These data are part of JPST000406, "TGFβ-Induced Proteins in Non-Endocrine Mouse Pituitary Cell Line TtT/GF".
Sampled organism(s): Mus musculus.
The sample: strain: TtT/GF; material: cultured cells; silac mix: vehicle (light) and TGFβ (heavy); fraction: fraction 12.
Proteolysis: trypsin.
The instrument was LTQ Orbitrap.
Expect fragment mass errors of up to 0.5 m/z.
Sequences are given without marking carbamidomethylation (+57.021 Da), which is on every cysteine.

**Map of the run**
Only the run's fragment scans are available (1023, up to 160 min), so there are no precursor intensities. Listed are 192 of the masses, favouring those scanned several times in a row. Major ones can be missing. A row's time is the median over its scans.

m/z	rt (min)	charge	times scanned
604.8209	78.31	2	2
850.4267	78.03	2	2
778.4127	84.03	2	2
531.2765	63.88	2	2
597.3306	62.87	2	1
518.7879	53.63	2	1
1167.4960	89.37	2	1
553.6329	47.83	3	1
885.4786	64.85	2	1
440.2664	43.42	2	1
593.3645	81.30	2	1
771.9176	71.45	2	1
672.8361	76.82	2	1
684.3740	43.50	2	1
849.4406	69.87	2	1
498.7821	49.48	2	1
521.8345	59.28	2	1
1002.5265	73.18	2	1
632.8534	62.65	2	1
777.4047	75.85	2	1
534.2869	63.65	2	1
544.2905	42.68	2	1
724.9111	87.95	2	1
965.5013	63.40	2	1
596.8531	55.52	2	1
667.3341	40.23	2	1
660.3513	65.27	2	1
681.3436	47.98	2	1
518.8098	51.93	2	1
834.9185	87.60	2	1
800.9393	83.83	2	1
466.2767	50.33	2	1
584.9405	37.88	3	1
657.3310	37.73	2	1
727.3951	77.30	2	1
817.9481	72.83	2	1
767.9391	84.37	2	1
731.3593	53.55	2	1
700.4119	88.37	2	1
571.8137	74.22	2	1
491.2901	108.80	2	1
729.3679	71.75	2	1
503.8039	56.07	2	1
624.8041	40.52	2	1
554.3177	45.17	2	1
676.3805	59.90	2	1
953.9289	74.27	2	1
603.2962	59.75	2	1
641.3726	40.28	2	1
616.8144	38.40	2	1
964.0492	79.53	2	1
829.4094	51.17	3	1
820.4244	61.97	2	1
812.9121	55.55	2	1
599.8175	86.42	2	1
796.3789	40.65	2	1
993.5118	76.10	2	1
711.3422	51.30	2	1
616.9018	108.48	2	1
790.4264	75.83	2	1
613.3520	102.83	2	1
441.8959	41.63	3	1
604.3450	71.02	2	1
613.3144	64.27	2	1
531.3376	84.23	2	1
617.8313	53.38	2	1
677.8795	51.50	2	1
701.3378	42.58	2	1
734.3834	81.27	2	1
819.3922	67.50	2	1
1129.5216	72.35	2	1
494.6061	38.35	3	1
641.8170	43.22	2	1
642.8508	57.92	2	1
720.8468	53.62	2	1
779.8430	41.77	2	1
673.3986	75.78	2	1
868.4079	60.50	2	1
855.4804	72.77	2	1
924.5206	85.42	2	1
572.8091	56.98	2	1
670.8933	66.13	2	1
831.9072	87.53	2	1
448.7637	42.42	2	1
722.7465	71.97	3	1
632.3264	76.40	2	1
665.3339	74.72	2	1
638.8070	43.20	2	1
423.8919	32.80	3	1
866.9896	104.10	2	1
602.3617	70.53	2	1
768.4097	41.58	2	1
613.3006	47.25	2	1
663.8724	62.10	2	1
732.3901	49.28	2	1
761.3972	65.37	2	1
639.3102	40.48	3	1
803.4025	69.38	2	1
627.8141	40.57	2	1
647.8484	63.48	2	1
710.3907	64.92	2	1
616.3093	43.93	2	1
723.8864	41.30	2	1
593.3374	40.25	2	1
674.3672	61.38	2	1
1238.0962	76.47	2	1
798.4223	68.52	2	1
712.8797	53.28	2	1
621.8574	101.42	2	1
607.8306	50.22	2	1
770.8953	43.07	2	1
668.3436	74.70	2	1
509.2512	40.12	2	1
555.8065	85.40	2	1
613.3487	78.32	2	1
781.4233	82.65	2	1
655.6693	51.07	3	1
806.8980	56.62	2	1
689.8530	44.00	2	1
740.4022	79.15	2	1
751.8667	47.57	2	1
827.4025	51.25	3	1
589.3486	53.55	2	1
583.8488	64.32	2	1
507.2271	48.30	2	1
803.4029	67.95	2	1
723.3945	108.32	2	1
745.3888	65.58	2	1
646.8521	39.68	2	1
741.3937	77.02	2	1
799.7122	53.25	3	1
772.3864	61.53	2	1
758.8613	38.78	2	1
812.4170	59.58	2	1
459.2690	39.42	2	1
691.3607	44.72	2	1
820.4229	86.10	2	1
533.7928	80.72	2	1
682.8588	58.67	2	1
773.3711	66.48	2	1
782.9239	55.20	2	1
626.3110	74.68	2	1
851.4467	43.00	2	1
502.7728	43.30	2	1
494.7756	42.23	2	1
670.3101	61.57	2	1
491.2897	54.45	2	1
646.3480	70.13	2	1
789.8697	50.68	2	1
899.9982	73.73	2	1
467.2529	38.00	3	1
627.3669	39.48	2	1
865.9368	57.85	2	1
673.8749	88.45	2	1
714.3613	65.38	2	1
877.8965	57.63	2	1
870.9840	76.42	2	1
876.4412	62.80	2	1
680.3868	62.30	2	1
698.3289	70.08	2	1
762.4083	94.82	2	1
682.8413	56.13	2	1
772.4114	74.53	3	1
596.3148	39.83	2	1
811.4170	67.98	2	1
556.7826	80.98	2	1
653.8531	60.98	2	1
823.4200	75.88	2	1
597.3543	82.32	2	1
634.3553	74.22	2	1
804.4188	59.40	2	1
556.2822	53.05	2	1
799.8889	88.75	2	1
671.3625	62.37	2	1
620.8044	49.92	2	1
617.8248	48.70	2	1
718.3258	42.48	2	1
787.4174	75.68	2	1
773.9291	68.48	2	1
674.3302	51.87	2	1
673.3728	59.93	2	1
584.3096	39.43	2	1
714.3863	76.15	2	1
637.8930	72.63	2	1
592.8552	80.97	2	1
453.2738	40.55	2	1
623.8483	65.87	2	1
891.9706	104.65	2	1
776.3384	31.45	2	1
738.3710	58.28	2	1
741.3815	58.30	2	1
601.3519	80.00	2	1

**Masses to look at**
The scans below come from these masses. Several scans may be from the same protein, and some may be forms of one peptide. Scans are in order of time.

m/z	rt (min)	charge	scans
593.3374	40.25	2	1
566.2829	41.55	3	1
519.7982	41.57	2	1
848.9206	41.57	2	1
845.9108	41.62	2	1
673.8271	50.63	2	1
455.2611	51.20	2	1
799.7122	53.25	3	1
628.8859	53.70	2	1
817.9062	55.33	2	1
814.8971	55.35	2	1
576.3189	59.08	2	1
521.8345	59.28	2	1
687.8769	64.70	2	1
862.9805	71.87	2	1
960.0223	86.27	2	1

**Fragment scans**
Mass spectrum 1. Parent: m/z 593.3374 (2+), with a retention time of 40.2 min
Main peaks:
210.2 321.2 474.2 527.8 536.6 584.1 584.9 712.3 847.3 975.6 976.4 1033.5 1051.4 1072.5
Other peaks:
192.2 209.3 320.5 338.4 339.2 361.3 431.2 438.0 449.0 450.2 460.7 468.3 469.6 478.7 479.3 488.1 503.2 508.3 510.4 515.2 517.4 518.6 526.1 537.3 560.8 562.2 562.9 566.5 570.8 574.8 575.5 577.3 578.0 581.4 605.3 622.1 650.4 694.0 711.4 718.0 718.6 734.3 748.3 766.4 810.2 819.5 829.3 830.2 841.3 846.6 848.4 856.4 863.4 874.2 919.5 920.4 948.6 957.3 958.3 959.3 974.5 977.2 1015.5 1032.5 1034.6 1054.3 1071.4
Peak assignments: y_2-H2O (192.2), y_2 (210.2), y_3-H2O (321.2), y_3 (339.2), b_4 (474.2), y_9-H2O^2+ (527.8), y_9^2+ (536.6), parent-H2O^2+ (584.1), y_6 (712.3), a_7 (819.5), b_7 (847.3), b_7 isotope (848.4), y_8-H2O (957.3), y_8 (975.6), b_8 (976.4), b_8 isotope (977.2), b_9 (1033.5), b_9 isotope (1034.6), y_9 (1072.5)
Sequence: IPTR(+6)PFEEGK(+6) 0.99
From: Golgi reassembly-stacking protein 2 (Gorasp2, Q99JX3)

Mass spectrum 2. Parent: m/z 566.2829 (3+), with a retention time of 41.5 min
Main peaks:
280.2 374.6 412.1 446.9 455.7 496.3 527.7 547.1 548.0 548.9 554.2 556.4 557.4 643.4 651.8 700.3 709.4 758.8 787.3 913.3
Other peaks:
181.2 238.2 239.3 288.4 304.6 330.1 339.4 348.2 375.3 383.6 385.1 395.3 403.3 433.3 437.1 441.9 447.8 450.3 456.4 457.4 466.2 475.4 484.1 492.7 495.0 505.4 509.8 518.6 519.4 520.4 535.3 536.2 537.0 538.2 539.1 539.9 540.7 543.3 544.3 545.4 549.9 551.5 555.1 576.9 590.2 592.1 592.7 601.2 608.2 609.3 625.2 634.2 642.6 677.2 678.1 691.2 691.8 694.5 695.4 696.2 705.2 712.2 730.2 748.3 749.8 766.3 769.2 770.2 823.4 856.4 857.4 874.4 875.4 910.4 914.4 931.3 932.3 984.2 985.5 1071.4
Peak assignments: y_2 (280.2), y_3 (395.3), b_9^2+ (412.1), b_10-H2O^2+ (446.9), b_4 (450.3), b_10^2+ (455.7), y_9-H2O^2+ (457.4), y_9^2+ (466.2), y_10-H2O^2+ (492.7), y_4 (496.3), b_12^2+ (527.7), y_11^2+ (545.4), y_5 (643.4), b_14^2+ (651.8), b_7 (695.4), b_7 isotope (696.2), b_15-H2O^2+ (700.3), b_15^2+ (709.4), b_16^2+ (758.8), b_8 (766.3), b_9 (823.4), y_8 (874.4), y_8 isotope (875.4)
Sequence: HALQSASAGSGSFTDVR(+6) 0.99
From: Fibronectin (Fn1, P11276)

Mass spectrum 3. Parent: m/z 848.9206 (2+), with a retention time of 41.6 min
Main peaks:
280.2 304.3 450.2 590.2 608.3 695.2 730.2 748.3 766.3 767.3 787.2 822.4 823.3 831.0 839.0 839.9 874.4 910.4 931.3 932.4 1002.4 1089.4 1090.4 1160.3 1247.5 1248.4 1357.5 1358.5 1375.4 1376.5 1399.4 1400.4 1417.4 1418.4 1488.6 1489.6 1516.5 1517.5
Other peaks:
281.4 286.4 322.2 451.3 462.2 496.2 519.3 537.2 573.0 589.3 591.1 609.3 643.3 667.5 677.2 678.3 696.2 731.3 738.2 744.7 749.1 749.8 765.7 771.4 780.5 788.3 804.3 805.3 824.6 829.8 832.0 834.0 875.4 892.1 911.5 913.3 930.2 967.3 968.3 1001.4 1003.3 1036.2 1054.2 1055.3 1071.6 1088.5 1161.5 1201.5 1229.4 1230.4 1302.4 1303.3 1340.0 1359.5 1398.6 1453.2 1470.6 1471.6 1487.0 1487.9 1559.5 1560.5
Same neutral mass as scan 2, at another charge and at about the same time. Shared peaks include scan 2's b_4, b_7, b_8, y_2, y_4, y_5 and y_8.
Peak assignments: y_2 (280.2), b_3 (322.2), b_4 (450.2), y_4 (496.2), b_5 (537.2), b_6-H2O (590.2), b_6 (608.3), b_6 isotope (609.3), y_5 (643.3), b_7-H2O (677.2), b_7 (695.2), b_7 isotope (696.2), y_6 (730.2), y_6 isotope (731.3), b_8-H2O (748.3), b_8 (766.3), b_8 isotope (767.3), y_16^2+ (780.5), y_7 (787.2), y_7 isotope (788.3), b_9-H2O (805.3), parent-H2O^2+ (839.9), y_8 (874.4), y_8 isotope (875.4), b_10 (910.4), b_10 isotope (911.5), y_9-H2O (913.3), y_9 (931.3), y_9 isotope (932.4), b_11 (967.3), b_11 isotope (968.3), y_10 (1002.4), y_10 isotope (1003.3), y_11 (1089.4), y_11 isotope (1090.4), y_12 (1160.3), y_12 isotope (1161.5), b_13 (1201.5), y_13 (1247.5), y_13 isotope (1248.4), b_14 (1302.4), b_14 isotope (1303.3), y_14-H2O (1357.5), y_14-NH3 (1358.5), y_14-NH3 isotope (1359.5), y_14 (1375.4), y_14 isotope (1376.5), b_15 (1417.4), b_15 isotope (1418.4), y_15-H2O (1470.6), y_15-NH3 (1471.6), y_15 (1488.6), y_15 isotope (1489.6), b_16 (1516.5), b_16 isotope (1517.5)
Sequence: HALQSASAGSGSFTDVR(+6) 0.99
From: Fibronectin (Fn1, P11276)

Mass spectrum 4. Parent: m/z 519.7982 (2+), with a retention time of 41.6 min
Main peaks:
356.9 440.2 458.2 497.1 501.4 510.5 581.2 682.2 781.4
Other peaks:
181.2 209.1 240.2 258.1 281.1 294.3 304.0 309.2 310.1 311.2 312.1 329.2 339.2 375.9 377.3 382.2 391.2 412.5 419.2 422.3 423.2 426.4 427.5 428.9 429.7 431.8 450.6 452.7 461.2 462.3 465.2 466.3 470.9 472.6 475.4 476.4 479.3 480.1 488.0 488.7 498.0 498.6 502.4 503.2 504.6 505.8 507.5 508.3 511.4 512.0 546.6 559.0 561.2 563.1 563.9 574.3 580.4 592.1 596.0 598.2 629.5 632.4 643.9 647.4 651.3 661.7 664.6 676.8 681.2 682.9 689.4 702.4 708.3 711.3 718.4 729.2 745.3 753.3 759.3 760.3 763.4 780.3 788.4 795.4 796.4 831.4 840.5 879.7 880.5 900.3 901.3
Peak assignments: b_3 (258.1), y_2 (310.1), a_4 (329.2), b_4-H2O (339.2), b_4 (356.9), b_5-H2O (440.2), b_5 (458.2), b_6-H2O (497.1), b_6-H2O isotope (498.0), parent-H2O^2+ (510.5), y_5 (581.2), b_7-H2O (598.2), y_6 (682.2), b_8-H2O (711.3), b_8 (729.2), y_7-H2O (763.4), y_7 (781.4), y_8 (880.5)
Sequence: GTVVTGTLER(+6) 0.99
From: Elongation factor Tu, mitochondrial (Tufm, Q8BFR5)

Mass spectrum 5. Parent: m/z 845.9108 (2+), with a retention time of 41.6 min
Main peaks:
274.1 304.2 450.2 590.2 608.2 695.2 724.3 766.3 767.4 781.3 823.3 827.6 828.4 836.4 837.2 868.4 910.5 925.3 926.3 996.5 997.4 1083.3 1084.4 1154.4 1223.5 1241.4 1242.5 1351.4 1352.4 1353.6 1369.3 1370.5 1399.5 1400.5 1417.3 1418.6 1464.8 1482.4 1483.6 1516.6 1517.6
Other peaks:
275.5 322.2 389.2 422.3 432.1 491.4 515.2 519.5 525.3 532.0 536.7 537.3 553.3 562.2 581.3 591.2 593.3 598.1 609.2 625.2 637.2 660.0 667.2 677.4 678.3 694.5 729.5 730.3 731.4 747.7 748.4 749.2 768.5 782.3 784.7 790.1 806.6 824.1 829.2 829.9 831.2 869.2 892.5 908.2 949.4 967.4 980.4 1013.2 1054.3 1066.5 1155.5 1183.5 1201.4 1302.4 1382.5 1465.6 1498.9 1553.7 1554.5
Relative to scan 3, this peptide measures about 6.02 Da lighter. The peaks in common include that scan's b_7, b_8, b_10, b_11, b_13, b_14, b_15 and b_16. Shifted by that mass: that scan's y_2 to 274.1, y_5 to 637.2, y_6 to 724.3, y_7 to 781.3, y_8 to 868.4.
Peak assignments: y_2 (274.1), b_3 (322.2), y_3 (389.2), b_4-H2O (432.1), b_4 (450.2), b_5 (537.3), b_6-H2O (590.2), b_6 (608.2), b_6 isotope (609.2), y_5 (637.2), a_7 (667.2), b_7-NH3 (678.3), b_7 (695.2), y_6 (724.3), b_8-H2O (748.4), b_8 (766.3), b_8 isotope (767.4), y_7 (781.3), y_7 isotope (782.3), b_9 (823.3), b_9 isotope (824.1), parent-H2O^2+ (837.2), y_8 (868.4), y_8 isotope (869.2), y_9-NH3 (908.2), b_10 (910.5), y_9 (925.3), y_9 isotope (926.3), b_11-H2O (949.4), b_11 (967.4), y_10 (996.5), y_10 isotope (997.4), b_12 (1054.3), y_11-NH3 (1066.5), y_11 (1083.3), y_11 isotope (1084.4), y_12 (1154.4), y_12 isotope (1155.5), b_13-H2O (1183.5), b_13 (1201.4), y_13-H2O (1223.5), y_13 (1241.4), y_13 isotope (1242.5), b_14 (1302.4), y_14-H2O (1351.4), y_14-NH3 (1352.4), y_14-NH3 isotope (1353.6), y_14 (1369.3), b_15-H2O (1399.5), b_15-NH3 (1400.5), b_15 (1417.3), y_15 (1482.4), b_16 (1516.6), b_16 isotope (1517.6), y_16 (1553.7), y_16 isotope (1554.5)
Sequence: HALQSASAGSGSFTDVR 0.99
From: Fibronectin (Fn1, P11276)

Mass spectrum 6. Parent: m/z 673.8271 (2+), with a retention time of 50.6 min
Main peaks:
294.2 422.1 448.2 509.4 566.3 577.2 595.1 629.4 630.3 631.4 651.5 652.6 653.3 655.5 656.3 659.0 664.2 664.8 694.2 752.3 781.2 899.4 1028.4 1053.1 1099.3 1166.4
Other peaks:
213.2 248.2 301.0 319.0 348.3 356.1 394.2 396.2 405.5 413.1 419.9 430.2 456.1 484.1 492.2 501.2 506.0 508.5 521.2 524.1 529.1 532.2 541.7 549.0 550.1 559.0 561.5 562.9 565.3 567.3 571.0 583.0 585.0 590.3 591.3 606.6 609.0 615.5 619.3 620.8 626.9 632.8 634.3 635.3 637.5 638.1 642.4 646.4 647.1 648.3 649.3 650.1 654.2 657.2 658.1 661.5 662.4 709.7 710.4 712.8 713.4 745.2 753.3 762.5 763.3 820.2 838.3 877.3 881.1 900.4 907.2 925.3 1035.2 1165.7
Peak assignments: y_2 (294.2), b_3-H2O (301.0), b_3 (319.0), y_3 (422.1), b_4 (448.2), y_4 (509.4), y_5 (566.3), y_5 isotope (567.3), b_5-H2O (577.2), b_5 (595.1), y_11^2+ (630.3), y_6-H2O (635.3), y_6 (653.3), y_6 isotope (654.2), parent-H2O^2+ (664.8), b_6 (694.2), y_7 (752.3), b_7 (781.2), b_8-H2O (820.2), b_8 (838.3), y_8 (899.4), y_8 isotope (900.4), b_9-H2O (907.2), b_9 (925.3), y_9 (1028.4), b_11 (1166.4)
Sequence: SCAEFVSGSQLR(+6) 0.99
From: ATP synthase peripheral stalk subunit d, mitochondrial (Atp5pd, Q9DCX2)

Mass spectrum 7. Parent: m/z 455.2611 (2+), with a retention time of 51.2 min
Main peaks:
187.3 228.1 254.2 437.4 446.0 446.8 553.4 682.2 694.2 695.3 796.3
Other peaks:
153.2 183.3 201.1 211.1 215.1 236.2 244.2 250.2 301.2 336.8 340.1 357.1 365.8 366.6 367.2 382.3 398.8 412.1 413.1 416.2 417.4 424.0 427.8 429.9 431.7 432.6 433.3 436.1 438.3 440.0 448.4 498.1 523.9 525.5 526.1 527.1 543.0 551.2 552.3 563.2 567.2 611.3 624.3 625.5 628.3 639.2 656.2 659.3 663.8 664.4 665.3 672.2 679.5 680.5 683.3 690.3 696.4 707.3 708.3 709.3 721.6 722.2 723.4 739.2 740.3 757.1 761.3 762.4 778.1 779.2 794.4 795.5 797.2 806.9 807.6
Peak assignments: y_1 (153.2), b_2-NH3 (211.1), b_2 (228.1), y_2 (254.2), b_3-NH3 (340.1), b_3 (357.1), y_3 (367.2), parent-H2O^2+ (446.0), b_4-NH3 (526.1), b_4-NH3 isotope (527.1), b_4 (543.0), y_4 (553.4), b_5-NH3 (639.2), b_5 (656.2), y_5-H2O (664.4), y_5 (682.2), y_5 isotope (683.3), b_6-H2O (739.2), y_6 (796.3), y_6 isotope (797.2)
Sequence: INEWLTK(+6) 0.99
From: Caldesmon 1 (Cald1, E9QA16)

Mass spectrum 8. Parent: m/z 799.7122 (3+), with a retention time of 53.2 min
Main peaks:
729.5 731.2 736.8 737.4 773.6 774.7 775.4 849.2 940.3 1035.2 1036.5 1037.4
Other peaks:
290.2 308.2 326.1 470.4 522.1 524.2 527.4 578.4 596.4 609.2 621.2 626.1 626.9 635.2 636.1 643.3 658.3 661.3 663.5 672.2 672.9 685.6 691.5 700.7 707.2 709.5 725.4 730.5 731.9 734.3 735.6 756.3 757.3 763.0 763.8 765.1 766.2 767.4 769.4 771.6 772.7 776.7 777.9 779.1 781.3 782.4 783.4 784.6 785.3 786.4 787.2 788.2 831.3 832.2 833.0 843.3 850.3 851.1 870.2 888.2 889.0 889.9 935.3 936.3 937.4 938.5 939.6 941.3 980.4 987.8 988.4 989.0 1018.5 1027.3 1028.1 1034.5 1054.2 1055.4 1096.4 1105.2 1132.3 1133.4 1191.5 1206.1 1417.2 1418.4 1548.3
Peak assignments: b_3 (326.1), y_11^2+ (596.4), b_6 (621.2), y_6 (658.3), b_12^2+ (672.2), y_13^2+ (709.5), b_13^2+ (729.5), y_20^3+ (737.4), y_14^2+ (774.7), b_14^2+ (777.9), b_8 (849.2), b_8 isotope (850.3), y_16^2+ (889.0), y_17^2+ (938.5), y_9 (940.3), y_9 isotope (941.3), b_9 (980.4), y_18^2+ (987.8), b_20-NH3^2+ (1035.2), y_19^2+ (1036.5), y_10 (1054.2), y_10 isotope (1055.4)
Sequence: TSHPVVIDMPEHNPGQMGGTMR(+6) 0.99
From: CTP synthase 1 (Ctps1, P70698)

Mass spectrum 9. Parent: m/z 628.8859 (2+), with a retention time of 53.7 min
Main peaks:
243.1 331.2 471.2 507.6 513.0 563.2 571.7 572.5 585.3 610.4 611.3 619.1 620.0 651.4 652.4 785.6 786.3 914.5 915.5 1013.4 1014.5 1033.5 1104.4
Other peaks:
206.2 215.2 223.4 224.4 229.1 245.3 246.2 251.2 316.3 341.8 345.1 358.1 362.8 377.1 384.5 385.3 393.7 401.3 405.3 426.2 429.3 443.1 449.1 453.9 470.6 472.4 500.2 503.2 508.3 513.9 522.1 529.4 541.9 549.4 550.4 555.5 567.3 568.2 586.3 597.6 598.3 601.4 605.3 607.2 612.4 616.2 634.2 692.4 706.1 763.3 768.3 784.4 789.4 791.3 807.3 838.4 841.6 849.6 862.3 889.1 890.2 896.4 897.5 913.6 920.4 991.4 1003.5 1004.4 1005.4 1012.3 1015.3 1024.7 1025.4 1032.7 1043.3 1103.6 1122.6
Peak assignments: b_2 (243.1), y_7^2+ (393.7), a_4 (443.1), b_4 (471.2), b_4 isotope (472.4), y_9^2+ (507.6), y_10^2+ (572.5), y_6 (652.4), y_7 (786.3), y_8-H2O (897.5), y_8 (915.5), b_8 (920.4), y_9 (1014.5), y_9 isotope (1015.3), b_9 (1033.5)
Sequence: IEVEK(+6)PFAIAK(+6) 0.99
From: Peptidyl-prolyl cis-trans isomerase B (Ppib, P24369)

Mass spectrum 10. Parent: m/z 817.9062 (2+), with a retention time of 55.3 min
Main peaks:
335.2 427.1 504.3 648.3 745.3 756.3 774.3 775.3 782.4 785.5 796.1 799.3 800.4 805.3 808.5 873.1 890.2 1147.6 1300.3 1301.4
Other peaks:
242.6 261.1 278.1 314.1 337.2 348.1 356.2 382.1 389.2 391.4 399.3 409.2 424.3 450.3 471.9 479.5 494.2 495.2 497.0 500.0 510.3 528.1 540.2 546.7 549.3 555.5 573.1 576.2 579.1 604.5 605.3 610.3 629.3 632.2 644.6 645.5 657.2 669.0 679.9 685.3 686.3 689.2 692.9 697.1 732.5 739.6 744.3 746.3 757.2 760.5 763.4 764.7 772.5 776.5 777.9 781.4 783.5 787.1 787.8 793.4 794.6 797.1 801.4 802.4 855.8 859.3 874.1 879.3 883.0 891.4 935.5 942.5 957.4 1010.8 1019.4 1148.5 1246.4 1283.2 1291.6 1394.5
Peak assignments: y_3 (335.2), b_3 (389.2), y_4 (450.3), b_5-NH3 (528.1), y_6 (648.3), y_7 (745.3), y_7 isotope (746.3), y_8 (859.3), b_8 (890.2), b_8 isotope (891.4), y_9 (1019.4), y_11 (1147.6), y_11 isotope (1148.5)
Sequence: IQFVGACNPPTDPGR(+6) 0.99
From: Cytoplasmic dynein 1 heavy chain 1 (Dync1h1, Q9JHU4)

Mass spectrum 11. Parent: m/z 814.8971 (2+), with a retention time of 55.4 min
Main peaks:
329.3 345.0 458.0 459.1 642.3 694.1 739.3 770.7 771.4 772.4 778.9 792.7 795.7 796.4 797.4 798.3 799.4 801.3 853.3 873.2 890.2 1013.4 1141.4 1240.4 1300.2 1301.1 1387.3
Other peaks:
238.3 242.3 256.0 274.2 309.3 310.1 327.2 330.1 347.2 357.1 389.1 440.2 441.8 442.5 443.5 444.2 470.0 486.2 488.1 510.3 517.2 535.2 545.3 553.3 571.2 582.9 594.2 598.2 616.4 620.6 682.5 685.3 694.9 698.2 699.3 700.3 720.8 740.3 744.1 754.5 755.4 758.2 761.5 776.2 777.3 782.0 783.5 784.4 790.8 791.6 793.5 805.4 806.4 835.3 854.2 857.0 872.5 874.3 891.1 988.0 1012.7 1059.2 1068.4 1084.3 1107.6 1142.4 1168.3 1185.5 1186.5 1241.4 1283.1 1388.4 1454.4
Relative to scan 10, this peptide measures about 6.02 Da lighter. The peaks in common include that scan's b_3 and b_8. Moved by the same mass: that scan's y_3 to 329.3, y_4 to 444.2, y_6 to 642.3, y_7 to 739.3, y_8 to 853.3.
Peak assignments: y_3 (329.3), b_3 (389.1), y_4 (444.2), b_4-H2O (470.0), b_4 (488.1), a_5 (517.2), b_6-H2O (598.2), y_6 (642.3), y_13^2+ (694.1), y_7 (739.3), y_7 isotope (740.3), b_7 (776.2), b_7 isotope (777.3), y_8-H2O (835.3), y_8 (853.3), y_8 isotope (854.2), b_8-H2O (872.5), b_8-NH3 (873.2), b_8-NH3 isotope (874.3), b_8 (890.2), b_8 isotope (891.1), y_9 (1013.4), y_11 (1141.4), y_11 isotope (1142.4), b_11 (1185.5), b_11 isotope (1186.5), y_12 (1240.4), y_12 isotope (1241.4), y_13 (1387.3), y_13 isotope (1388.4), b_14 (1454.4)
Sequence: IQFVGACNPPTDPGR 0.99
From: Cytoplasmic dynein 1 heavy chain 1 (Dync1h1, Q9JHU4)

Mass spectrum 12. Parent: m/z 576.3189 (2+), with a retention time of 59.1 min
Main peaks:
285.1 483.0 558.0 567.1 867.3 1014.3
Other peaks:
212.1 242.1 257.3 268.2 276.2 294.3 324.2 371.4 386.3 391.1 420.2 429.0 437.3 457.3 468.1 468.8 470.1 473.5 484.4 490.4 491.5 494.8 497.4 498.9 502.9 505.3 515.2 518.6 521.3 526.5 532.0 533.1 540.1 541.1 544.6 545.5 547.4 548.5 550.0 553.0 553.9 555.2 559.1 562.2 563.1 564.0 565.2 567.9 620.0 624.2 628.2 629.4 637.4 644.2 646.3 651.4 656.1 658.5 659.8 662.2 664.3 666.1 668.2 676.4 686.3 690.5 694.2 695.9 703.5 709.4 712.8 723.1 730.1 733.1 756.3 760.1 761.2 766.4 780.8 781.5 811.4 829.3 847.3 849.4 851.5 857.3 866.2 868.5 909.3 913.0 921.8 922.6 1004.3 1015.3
Peak assignments: y_2-H2O (276.2), b_2 (285.1), b_3 (386.3), y_3 (391.1), y_4 (490.4), y_4 isotope (491.5), b_4 (515.2), parent-H2O^2+ (567.1), y_5 (637.4), b_6 (761.2), y_6 (766.4), y_7-H2O (849.4), y_7 (867.3), y_8 (1014.3), y_8 isotope (1015.3)
Sequence: HFTEFVPLR(+6) 0.99
From: V-type proton ATPase catalytic subunit A (Atp6v1a, P50516)

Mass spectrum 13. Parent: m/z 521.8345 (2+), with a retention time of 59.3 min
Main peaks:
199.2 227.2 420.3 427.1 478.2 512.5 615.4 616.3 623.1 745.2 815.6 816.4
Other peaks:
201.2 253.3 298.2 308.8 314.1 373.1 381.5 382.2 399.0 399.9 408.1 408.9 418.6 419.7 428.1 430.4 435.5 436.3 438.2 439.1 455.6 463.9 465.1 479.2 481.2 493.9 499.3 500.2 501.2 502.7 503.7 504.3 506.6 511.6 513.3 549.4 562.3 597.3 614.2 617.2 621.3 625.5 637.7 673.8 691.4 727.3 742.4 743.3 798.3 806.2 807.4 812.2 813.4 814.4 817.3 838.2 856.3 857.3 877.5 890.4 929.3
Peak assignments: a_2 (199.2), b_2 (227.2), b_3 (298.2), y_6^2+ (308.8), a_4 (399.0), y_4 (420.3), b_4 (427.1), b_4 isotope (428.1), parent-H2O^2+ (512.5), y_6 (616.3), y_6 isotope (617.2), b_6 (623.1), y_7-H2O (727.3), y_7 (745.2), y_8-H2O (798.3), y_8 (816.4), y_8 isotope (817.3), b_9 (890.4)
Sequence: LLAEPVPGIK(+6) 0.99
From: Ubiquitin-conjugating enzyme E2 N (Ube2n, P61089)

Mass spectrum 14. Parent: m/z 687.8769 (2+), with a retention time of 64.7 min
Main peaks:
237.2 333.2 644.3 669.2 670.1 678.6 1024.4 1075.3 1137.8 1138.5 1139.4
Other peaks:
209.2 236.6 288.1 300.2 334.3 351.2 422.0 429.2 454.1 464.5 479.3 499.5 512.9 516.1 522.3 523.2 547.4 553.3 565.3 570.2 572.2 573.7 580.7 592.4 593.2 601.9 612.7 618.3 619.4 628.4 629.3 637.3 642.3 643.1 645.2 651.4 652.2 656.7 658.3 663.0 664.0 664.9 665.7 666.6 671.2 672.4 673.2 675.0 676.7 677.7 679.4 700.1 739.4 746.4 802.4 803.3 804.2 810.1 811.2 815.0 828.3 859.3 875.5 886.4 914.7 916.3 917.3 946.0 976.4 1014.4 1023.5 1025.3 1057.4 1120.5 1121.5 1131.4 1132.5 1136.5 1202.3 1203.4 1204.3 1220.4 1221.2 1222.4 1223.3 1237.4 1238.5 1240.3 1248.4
Peak assignments: b_2 (237.2), y_2 (300.2), b_3-H2O (333.2), y_4 (516.1), parent-H2O^2+ (678.6), y_6 (700.1), b_7 (746.4), y_7-NH3 (811.2), y_7 (828.3), b_8 (859.3), y_9 (1024.4), y_9 isotope (1025.3), b_10-H2O (1057.4), b_10 (1075.3), y_10-H2O (1120.5), y_10 (1138.5), y_10 isotope (1139.4), b_11 (1222.4), b_11 isotope (1223.3), y_11 (1237.4), y_11 isotope (1238.5)
Sequence: HVNPVQALSEFK(+6) 0.99
From: Catenin alpha-1 (Ctnna1, P26231)

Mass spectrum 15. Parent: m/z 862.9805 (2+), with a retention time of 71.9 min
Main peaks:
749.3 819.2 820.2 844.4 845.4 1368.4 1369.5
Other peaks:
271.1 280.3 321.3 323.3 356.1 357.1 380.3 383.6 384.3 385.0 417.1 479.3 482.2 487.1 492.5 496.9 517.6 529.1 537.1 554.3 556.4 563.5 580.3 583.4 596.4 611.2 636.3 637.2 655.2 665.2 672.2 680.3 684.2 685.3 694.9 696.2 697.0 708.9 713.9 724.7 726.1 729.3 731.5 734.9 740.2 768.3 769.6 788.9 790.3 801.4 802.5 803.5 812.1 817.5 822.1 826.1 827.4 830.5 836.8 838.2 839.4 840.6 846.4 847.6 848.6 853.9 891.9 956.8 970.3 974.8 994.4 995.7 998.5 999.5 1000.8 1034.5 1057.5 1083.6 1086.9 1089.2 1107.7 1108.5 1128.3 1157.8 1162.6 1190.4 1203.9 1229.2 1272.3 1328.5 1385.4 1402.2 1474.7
Peak assignments: b_3 (356.1), b_3 isotope (357.1), a_5 (482.2), y_6 (636.3), y_6 isotope (637.2), b_7 (726.1), y_14^2+ (749.3), y_8-NH3 (819.2), y_8-NH3 isotope (820.2), y_9 (999.5), b_10 (1089.2), y_13 (1369.5)
Sequence: NLQPGSEYTVTLVAVK(+6) 0.98
From: Fibronectin (Fn1, P11276)

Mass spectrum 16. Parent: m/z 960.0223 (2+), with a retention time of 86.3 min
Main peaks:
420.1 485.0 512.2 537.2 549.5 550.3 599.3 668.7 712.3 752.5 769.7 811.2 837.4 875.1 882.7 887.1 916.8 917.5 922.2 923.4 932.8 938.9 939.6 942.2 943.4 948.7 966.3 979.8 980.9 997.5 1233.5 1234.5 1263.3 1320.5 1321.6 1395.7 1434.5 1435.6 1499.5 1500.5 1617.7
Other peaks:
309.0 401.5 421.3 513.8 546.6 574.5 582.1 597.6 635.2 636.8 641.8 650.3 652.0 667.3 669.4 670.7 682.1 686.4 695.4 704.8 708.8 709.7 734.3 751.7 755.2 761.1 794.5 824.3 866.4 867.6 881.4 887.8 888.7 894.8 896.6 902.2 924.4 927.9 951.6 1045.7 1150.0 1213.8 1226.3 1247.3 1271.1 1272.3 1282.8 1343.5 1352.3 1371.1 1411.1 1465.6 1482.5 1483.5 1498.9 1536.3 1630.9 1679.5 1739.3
Peak assignments: y_4 (420.1), b_4 (485.0), b_5-NH3 (582.1), y_6 (712.3), a_7 (755.2), y_14^2+ (811.2), y_15-H2O^2+ (837.4), y_8 (922.2), y_11 (1233.5), y_11 isotope (1234.5), y_12 (1320.5), y_13 (1434.5), y_13 isotope (1435.6), b_13-NH3 (1482.5), b_13 (1499.5), b_13 isotope (1500.5)
Sequence: INAWNSPTLPIYEPGLK(+6) 0.99
From: UDP-glucose 6-dehydrogenase (Ugdh, O70475)

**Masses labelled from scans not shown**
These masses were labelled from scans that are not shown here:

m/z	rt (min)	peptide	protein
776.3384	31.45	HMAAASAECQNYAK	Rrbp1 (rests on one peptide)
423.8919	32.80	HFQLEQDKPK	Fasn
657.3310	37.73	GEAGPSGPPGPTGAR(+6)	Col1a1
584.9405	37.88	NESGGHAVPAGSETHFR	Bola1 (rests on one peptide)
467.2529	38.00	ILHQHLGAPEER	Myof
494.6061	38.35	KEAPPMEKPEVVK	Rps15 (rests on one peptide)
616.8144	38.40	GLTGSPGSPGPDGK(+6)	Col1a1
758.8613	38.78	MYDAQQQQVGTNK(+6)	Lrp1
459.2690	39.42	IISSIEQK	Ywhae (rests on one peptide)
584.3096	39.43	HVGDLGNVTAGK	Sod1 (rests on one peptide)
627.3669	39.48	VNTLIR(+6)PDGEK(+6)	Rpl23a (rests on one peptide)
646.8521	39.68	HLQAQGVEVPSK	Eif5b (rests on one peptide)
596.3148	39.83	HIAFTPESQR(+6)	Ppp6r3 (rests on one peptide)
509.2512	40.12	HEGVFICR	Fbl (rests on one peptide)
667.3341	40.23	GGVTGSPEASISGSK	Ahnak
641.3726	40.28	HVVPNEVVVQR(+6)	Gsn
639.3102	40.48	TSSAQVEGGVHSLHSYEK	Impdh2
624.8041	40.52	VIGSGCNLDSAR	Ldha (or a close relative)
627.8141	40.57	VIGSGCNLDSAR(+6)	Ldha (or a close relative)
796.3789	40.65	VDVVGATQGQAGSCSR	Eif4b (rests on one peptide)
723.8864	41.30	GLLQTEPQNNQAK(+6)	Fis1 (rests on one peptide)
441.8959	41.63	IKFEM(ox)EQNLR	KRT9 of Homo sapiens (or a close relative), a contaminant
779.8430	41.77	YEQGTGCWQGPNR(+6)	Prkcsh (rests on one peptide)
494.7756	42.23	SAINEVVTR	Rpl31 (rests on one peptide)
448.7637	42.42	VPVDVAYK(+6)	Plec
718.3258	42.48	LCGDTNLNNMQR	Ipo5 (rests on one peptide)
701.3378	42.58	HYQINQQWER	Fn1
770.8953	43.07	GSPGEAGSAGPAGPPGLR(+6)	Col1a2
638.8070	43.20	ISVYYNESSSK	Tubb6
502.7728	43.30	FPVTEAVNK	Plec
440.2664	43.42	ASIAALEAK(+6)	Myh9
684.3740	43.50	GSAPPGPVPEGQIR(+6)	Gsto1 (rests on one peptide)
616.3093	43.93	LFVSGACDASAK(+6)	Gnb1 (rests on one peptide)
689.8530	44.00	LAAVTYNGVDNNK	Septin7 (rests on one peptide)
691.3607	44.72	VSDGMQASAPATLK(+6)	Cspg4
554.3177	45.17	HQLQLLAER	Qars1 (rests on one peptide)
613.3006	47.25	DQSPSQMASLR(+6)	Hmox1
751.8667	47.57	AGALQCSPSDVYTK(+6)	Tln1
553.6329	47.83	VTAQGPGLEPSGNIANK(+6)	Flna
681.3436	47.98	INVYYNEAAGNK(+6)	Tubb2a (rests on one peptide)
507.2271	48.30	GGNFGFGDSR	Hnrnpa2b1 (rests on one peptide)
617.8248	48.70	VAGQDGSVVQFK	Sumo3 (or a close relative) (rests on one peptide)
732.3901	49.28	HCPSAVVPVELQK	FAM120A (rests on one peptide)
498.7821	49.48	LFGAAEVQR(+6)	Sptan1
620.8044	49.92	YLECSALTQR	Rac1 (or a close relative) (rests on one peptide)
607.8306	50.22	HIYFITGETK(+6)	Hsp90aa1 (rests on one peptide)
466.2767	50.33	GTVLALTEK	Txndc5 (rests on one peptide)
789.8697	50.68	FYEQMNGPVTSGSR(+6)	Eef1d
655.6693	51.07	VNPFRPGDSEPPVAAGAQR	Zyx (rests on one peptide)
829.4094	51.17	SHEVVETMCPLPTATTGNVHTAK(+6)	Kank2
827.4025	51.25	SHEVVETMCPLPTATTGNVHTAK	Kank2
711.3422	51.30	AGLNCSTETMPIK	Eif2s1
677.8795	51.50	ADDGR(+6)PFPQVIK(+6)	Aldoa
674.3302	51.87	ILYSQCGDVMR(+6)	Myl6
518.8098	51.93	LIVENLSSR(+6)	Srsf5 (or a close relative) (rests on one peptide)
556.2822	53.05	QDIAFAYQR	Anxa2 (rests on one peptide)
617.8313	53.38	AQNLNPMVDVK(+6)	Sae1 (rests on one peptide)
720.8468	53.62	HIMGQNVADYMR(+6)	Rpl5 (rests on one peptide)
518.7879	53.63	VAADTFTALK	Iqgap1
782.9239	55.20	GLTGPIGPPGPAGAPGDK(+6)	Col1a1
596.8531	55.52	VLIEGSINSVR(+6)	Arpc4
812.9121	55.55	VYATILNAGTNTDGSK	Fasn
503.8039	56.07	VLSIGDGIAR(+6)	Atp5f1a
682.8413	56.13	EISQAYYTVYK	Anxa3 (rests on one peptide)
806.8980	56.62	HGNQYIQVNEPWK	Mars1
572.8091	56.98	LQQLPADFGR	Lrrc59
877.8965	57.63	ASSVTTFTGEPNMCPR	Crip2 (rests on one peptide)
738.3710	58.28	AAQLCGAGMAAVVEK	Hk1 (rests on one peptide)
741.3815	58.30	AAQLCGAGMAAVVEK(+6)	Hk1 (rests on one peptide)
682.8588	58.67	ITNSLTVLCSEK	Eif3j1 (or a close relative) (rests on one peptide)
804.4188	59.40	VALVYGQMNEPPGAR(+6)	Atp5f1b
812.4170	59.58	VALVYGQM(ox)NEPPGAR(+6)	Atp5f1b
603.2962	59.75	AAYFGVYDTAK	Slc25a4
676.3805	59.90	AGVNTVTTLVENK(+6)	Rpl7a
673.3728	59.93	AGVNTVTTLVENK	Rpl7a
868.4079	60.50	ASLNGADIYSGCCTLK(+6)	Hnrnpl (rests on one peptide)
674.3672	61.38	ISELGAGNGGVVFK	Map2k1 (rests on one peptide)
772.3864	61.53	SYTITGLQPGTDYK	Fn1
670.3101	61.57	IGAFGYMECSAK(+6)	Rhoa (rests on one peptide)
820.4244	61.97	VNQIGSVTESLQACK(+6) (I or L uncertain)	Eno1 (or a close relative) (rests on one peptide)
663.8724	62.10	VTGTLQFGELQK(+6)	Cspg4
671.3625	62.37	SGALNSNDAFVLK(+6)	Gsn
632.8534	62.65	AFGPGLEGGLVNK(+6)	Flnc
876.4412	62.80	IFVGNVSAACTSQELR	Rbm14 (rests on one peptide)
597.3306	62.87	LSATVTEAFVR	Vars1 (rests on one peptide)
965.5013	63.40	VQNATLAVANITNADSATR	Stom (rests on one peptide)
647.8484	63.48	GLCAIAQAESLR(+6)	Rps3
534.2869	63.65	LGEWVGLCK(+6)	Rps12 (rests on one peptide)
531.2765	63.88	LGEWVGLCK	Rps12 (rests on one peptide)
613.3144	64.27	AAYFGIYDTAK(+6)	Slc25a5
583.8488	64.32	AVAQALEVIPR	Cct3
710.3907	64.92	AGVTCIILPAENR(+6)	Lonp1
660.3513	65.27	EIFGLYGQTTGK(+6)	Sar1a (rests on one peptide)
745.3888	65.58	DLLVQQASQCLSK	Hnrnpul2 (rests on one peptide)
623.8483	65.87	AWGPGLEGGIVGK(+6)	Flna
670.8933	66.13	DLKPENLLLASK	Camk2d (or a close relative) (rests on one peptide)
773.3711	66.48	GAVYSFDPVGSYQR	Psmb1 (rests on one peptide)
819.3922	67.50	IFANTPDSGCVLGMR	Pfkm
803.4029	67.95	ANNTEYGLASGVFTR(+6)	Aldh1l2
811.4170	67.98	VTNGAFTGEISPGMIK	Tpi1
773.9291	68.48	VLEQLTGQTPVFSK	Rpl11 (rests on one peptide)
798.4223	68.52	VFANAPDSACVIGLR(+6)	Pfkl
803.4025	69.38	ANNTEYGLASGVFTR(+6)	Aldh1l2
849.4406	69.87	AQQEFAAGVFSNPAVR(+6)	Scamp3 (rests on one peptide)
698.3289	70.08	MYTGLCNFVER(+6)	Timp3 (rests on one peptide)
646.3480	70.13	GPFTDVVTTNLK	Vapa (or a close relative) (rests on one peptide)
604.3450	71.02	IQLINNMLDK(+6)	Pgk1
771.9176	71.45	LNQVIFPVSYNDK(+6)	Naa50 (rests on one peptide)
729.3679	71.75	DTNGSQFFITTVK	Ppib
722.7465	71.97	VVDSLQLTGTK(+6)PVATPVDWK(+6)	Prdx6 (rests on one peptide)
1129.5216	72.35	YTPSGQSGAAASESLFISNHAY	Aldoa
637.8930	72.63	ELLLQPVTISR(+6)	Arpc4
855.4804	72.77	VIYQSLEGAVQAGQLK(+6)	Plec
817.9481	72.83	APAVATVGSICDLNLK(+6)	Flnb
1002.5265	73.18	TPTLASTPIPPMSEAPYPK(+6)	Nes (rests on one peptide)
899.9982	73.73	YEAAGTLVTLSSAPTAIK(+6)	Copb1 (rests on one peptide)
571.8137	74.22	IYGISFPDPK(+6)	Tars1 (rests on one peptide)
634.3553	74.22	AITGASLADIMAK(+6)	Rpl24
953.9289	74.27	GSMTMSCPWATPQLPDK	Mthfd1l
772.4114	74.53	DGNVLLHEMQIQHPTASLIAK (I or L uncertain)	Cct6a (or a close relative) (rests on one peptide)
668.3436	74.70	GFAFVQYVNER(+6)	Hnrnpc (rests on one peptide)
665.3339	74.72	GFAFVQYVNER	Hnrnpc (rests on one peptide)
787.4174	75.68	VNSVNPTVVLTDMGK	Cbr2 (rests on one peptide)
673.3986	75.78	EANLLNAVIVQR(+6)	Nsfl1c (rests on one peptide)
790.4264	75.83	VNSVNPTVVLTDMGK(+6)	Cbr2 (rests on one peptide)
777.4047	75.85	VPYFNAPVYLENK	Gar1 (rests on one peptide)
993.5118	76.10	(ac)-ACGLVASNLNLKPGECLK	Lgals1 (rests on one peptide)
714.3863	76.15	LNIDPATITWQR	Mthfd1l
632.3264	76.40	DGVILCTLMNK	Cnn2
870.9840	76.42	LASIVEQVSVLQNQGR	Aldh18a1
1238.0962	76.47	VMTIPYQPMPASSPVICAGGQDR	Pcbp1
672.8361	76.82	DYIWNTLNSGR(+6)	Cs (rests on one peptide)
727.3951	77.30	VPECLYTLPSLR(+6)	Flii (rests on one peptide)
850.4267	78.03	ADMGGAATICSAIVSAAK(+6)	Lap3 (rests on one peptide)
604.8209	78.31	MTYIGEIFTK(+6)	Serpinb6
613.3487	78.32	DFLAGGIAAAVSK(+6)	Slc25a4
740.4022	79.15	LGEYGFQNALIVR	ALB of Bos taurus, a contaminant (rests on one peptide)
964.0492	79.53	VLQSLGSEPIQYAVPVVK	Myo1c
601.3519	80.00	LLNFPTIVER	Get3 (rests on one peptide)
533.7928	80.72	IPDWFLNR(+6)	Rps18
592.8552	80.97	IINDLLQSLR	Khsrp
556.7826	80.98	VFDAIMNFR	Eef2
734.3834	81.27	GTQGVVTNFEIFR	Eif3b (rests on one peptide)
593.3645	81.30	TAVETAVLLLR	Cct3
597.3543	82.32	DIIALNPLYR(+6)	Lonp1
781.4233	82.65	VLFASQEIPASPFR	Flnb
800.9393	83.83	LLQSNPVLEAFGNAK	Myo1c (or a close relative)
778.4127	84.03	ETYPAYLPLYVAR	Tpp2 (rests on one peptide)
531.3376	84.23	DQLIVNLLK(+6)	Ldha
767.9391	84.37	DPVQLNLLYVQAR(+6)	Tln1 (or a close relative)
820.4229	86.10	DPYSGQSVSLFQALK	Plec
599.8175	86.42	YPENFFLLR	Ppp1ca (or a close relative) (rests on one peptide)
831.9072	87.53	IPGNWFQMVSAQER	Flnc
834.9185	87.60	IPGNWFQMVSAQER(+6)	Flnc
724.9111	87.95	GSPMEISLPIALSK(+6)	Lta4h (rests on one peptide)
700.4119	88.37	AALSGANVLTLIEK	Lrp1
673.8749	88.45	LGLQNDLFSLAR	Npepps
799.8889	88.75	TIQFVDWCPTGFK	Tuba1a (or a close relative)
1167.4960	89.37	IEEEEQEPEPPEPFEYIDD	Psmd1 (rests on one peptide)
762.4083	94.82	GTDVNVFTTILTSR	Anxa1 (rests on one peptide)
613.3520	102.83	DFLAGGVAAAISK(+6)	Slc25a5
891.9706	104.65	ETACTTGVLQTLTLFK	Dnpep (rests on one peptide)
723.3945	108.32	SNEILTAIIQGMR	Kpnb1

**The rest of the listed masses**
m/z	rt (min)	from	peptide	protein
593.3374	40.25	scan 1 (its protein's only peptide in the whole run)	IPTR(+6)PFEEGK(+6)	Gorasp2 (rests on one peptide)
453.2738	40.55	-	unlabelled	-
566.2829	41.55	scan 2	HALQSASAGSGSFTDVR(+6)	Fn1
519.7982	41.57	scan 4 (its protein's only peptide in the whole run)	GTVVTGTLER(+6)	Tufm (rests on one peptide)
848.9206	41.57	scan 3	HALQSASAGSGSFTDVR(+6)	Fn1
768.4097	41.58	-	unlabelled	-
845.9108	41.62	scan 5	HALQSASAGSGSFTDVR	Fn1
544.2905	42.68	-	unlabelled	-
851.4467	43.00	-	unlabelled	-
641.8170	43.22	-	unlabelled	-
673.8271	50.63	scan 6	SCAEFVSGSQLR(+6)	Atp5pd
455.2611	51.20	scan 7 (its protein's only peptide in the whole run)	INEWLTK(+6)	Cald1 (rests on one peptide)
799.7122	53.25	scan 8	TSHPVVIDMPEHNPGQMGGTMR(+6)	Ctps1
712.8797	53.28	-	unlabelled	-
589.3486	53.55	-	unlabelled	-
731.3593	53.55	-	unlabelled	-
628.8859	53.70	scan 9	IEVEK(+6)PFAIAK(+6)	Ppib
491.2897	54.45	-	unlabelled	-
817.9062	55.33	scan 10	IQFVGACNPPTDPGR(+6)	Dync1h1
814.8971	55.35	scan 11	IQFVGACNPPTDPGR	Dync1h1
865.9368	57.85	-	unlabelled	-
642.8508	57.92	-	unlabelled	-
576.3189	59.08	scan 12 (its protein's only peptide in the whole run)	HFTEFVPLR(+6)	Atp6v1a (rests on one peptide)
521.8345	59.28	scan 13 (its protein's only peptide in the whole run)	LLAEPVPGIK(+6)	Ube2n (rests on one peptide)
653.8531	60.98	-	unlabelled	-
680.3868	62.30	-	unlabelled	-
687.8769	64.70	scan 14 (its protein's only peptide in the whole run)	HVNPVQALSEFK(+6)	Ctnna1 (rests on one peptide)
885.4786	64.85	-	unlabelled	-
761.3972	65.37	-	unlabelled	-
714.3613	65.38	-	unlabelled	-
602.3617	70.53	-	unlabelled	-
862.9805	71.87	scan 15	NLQPGSEYTVTLVAVK(+6)	Fn1
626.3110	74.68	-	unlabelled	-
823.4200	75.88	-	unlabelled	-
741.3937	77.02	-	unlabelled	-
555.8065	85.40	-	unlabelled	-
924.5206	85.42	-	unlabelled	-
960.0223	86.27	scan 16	INAWNSPTLPIYEPGLK(+6)	Ugdh
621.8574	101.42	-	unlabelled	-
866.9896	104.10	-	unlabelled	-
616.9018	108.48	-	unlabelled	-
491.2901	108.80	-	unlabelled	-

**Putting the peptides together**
- Scans 2, 3, 5 and 15: 2 peptides of Fibronectin (Fn1, P11276). These scans cover residues 274-290 and 1054-1069 of its 2477 residues.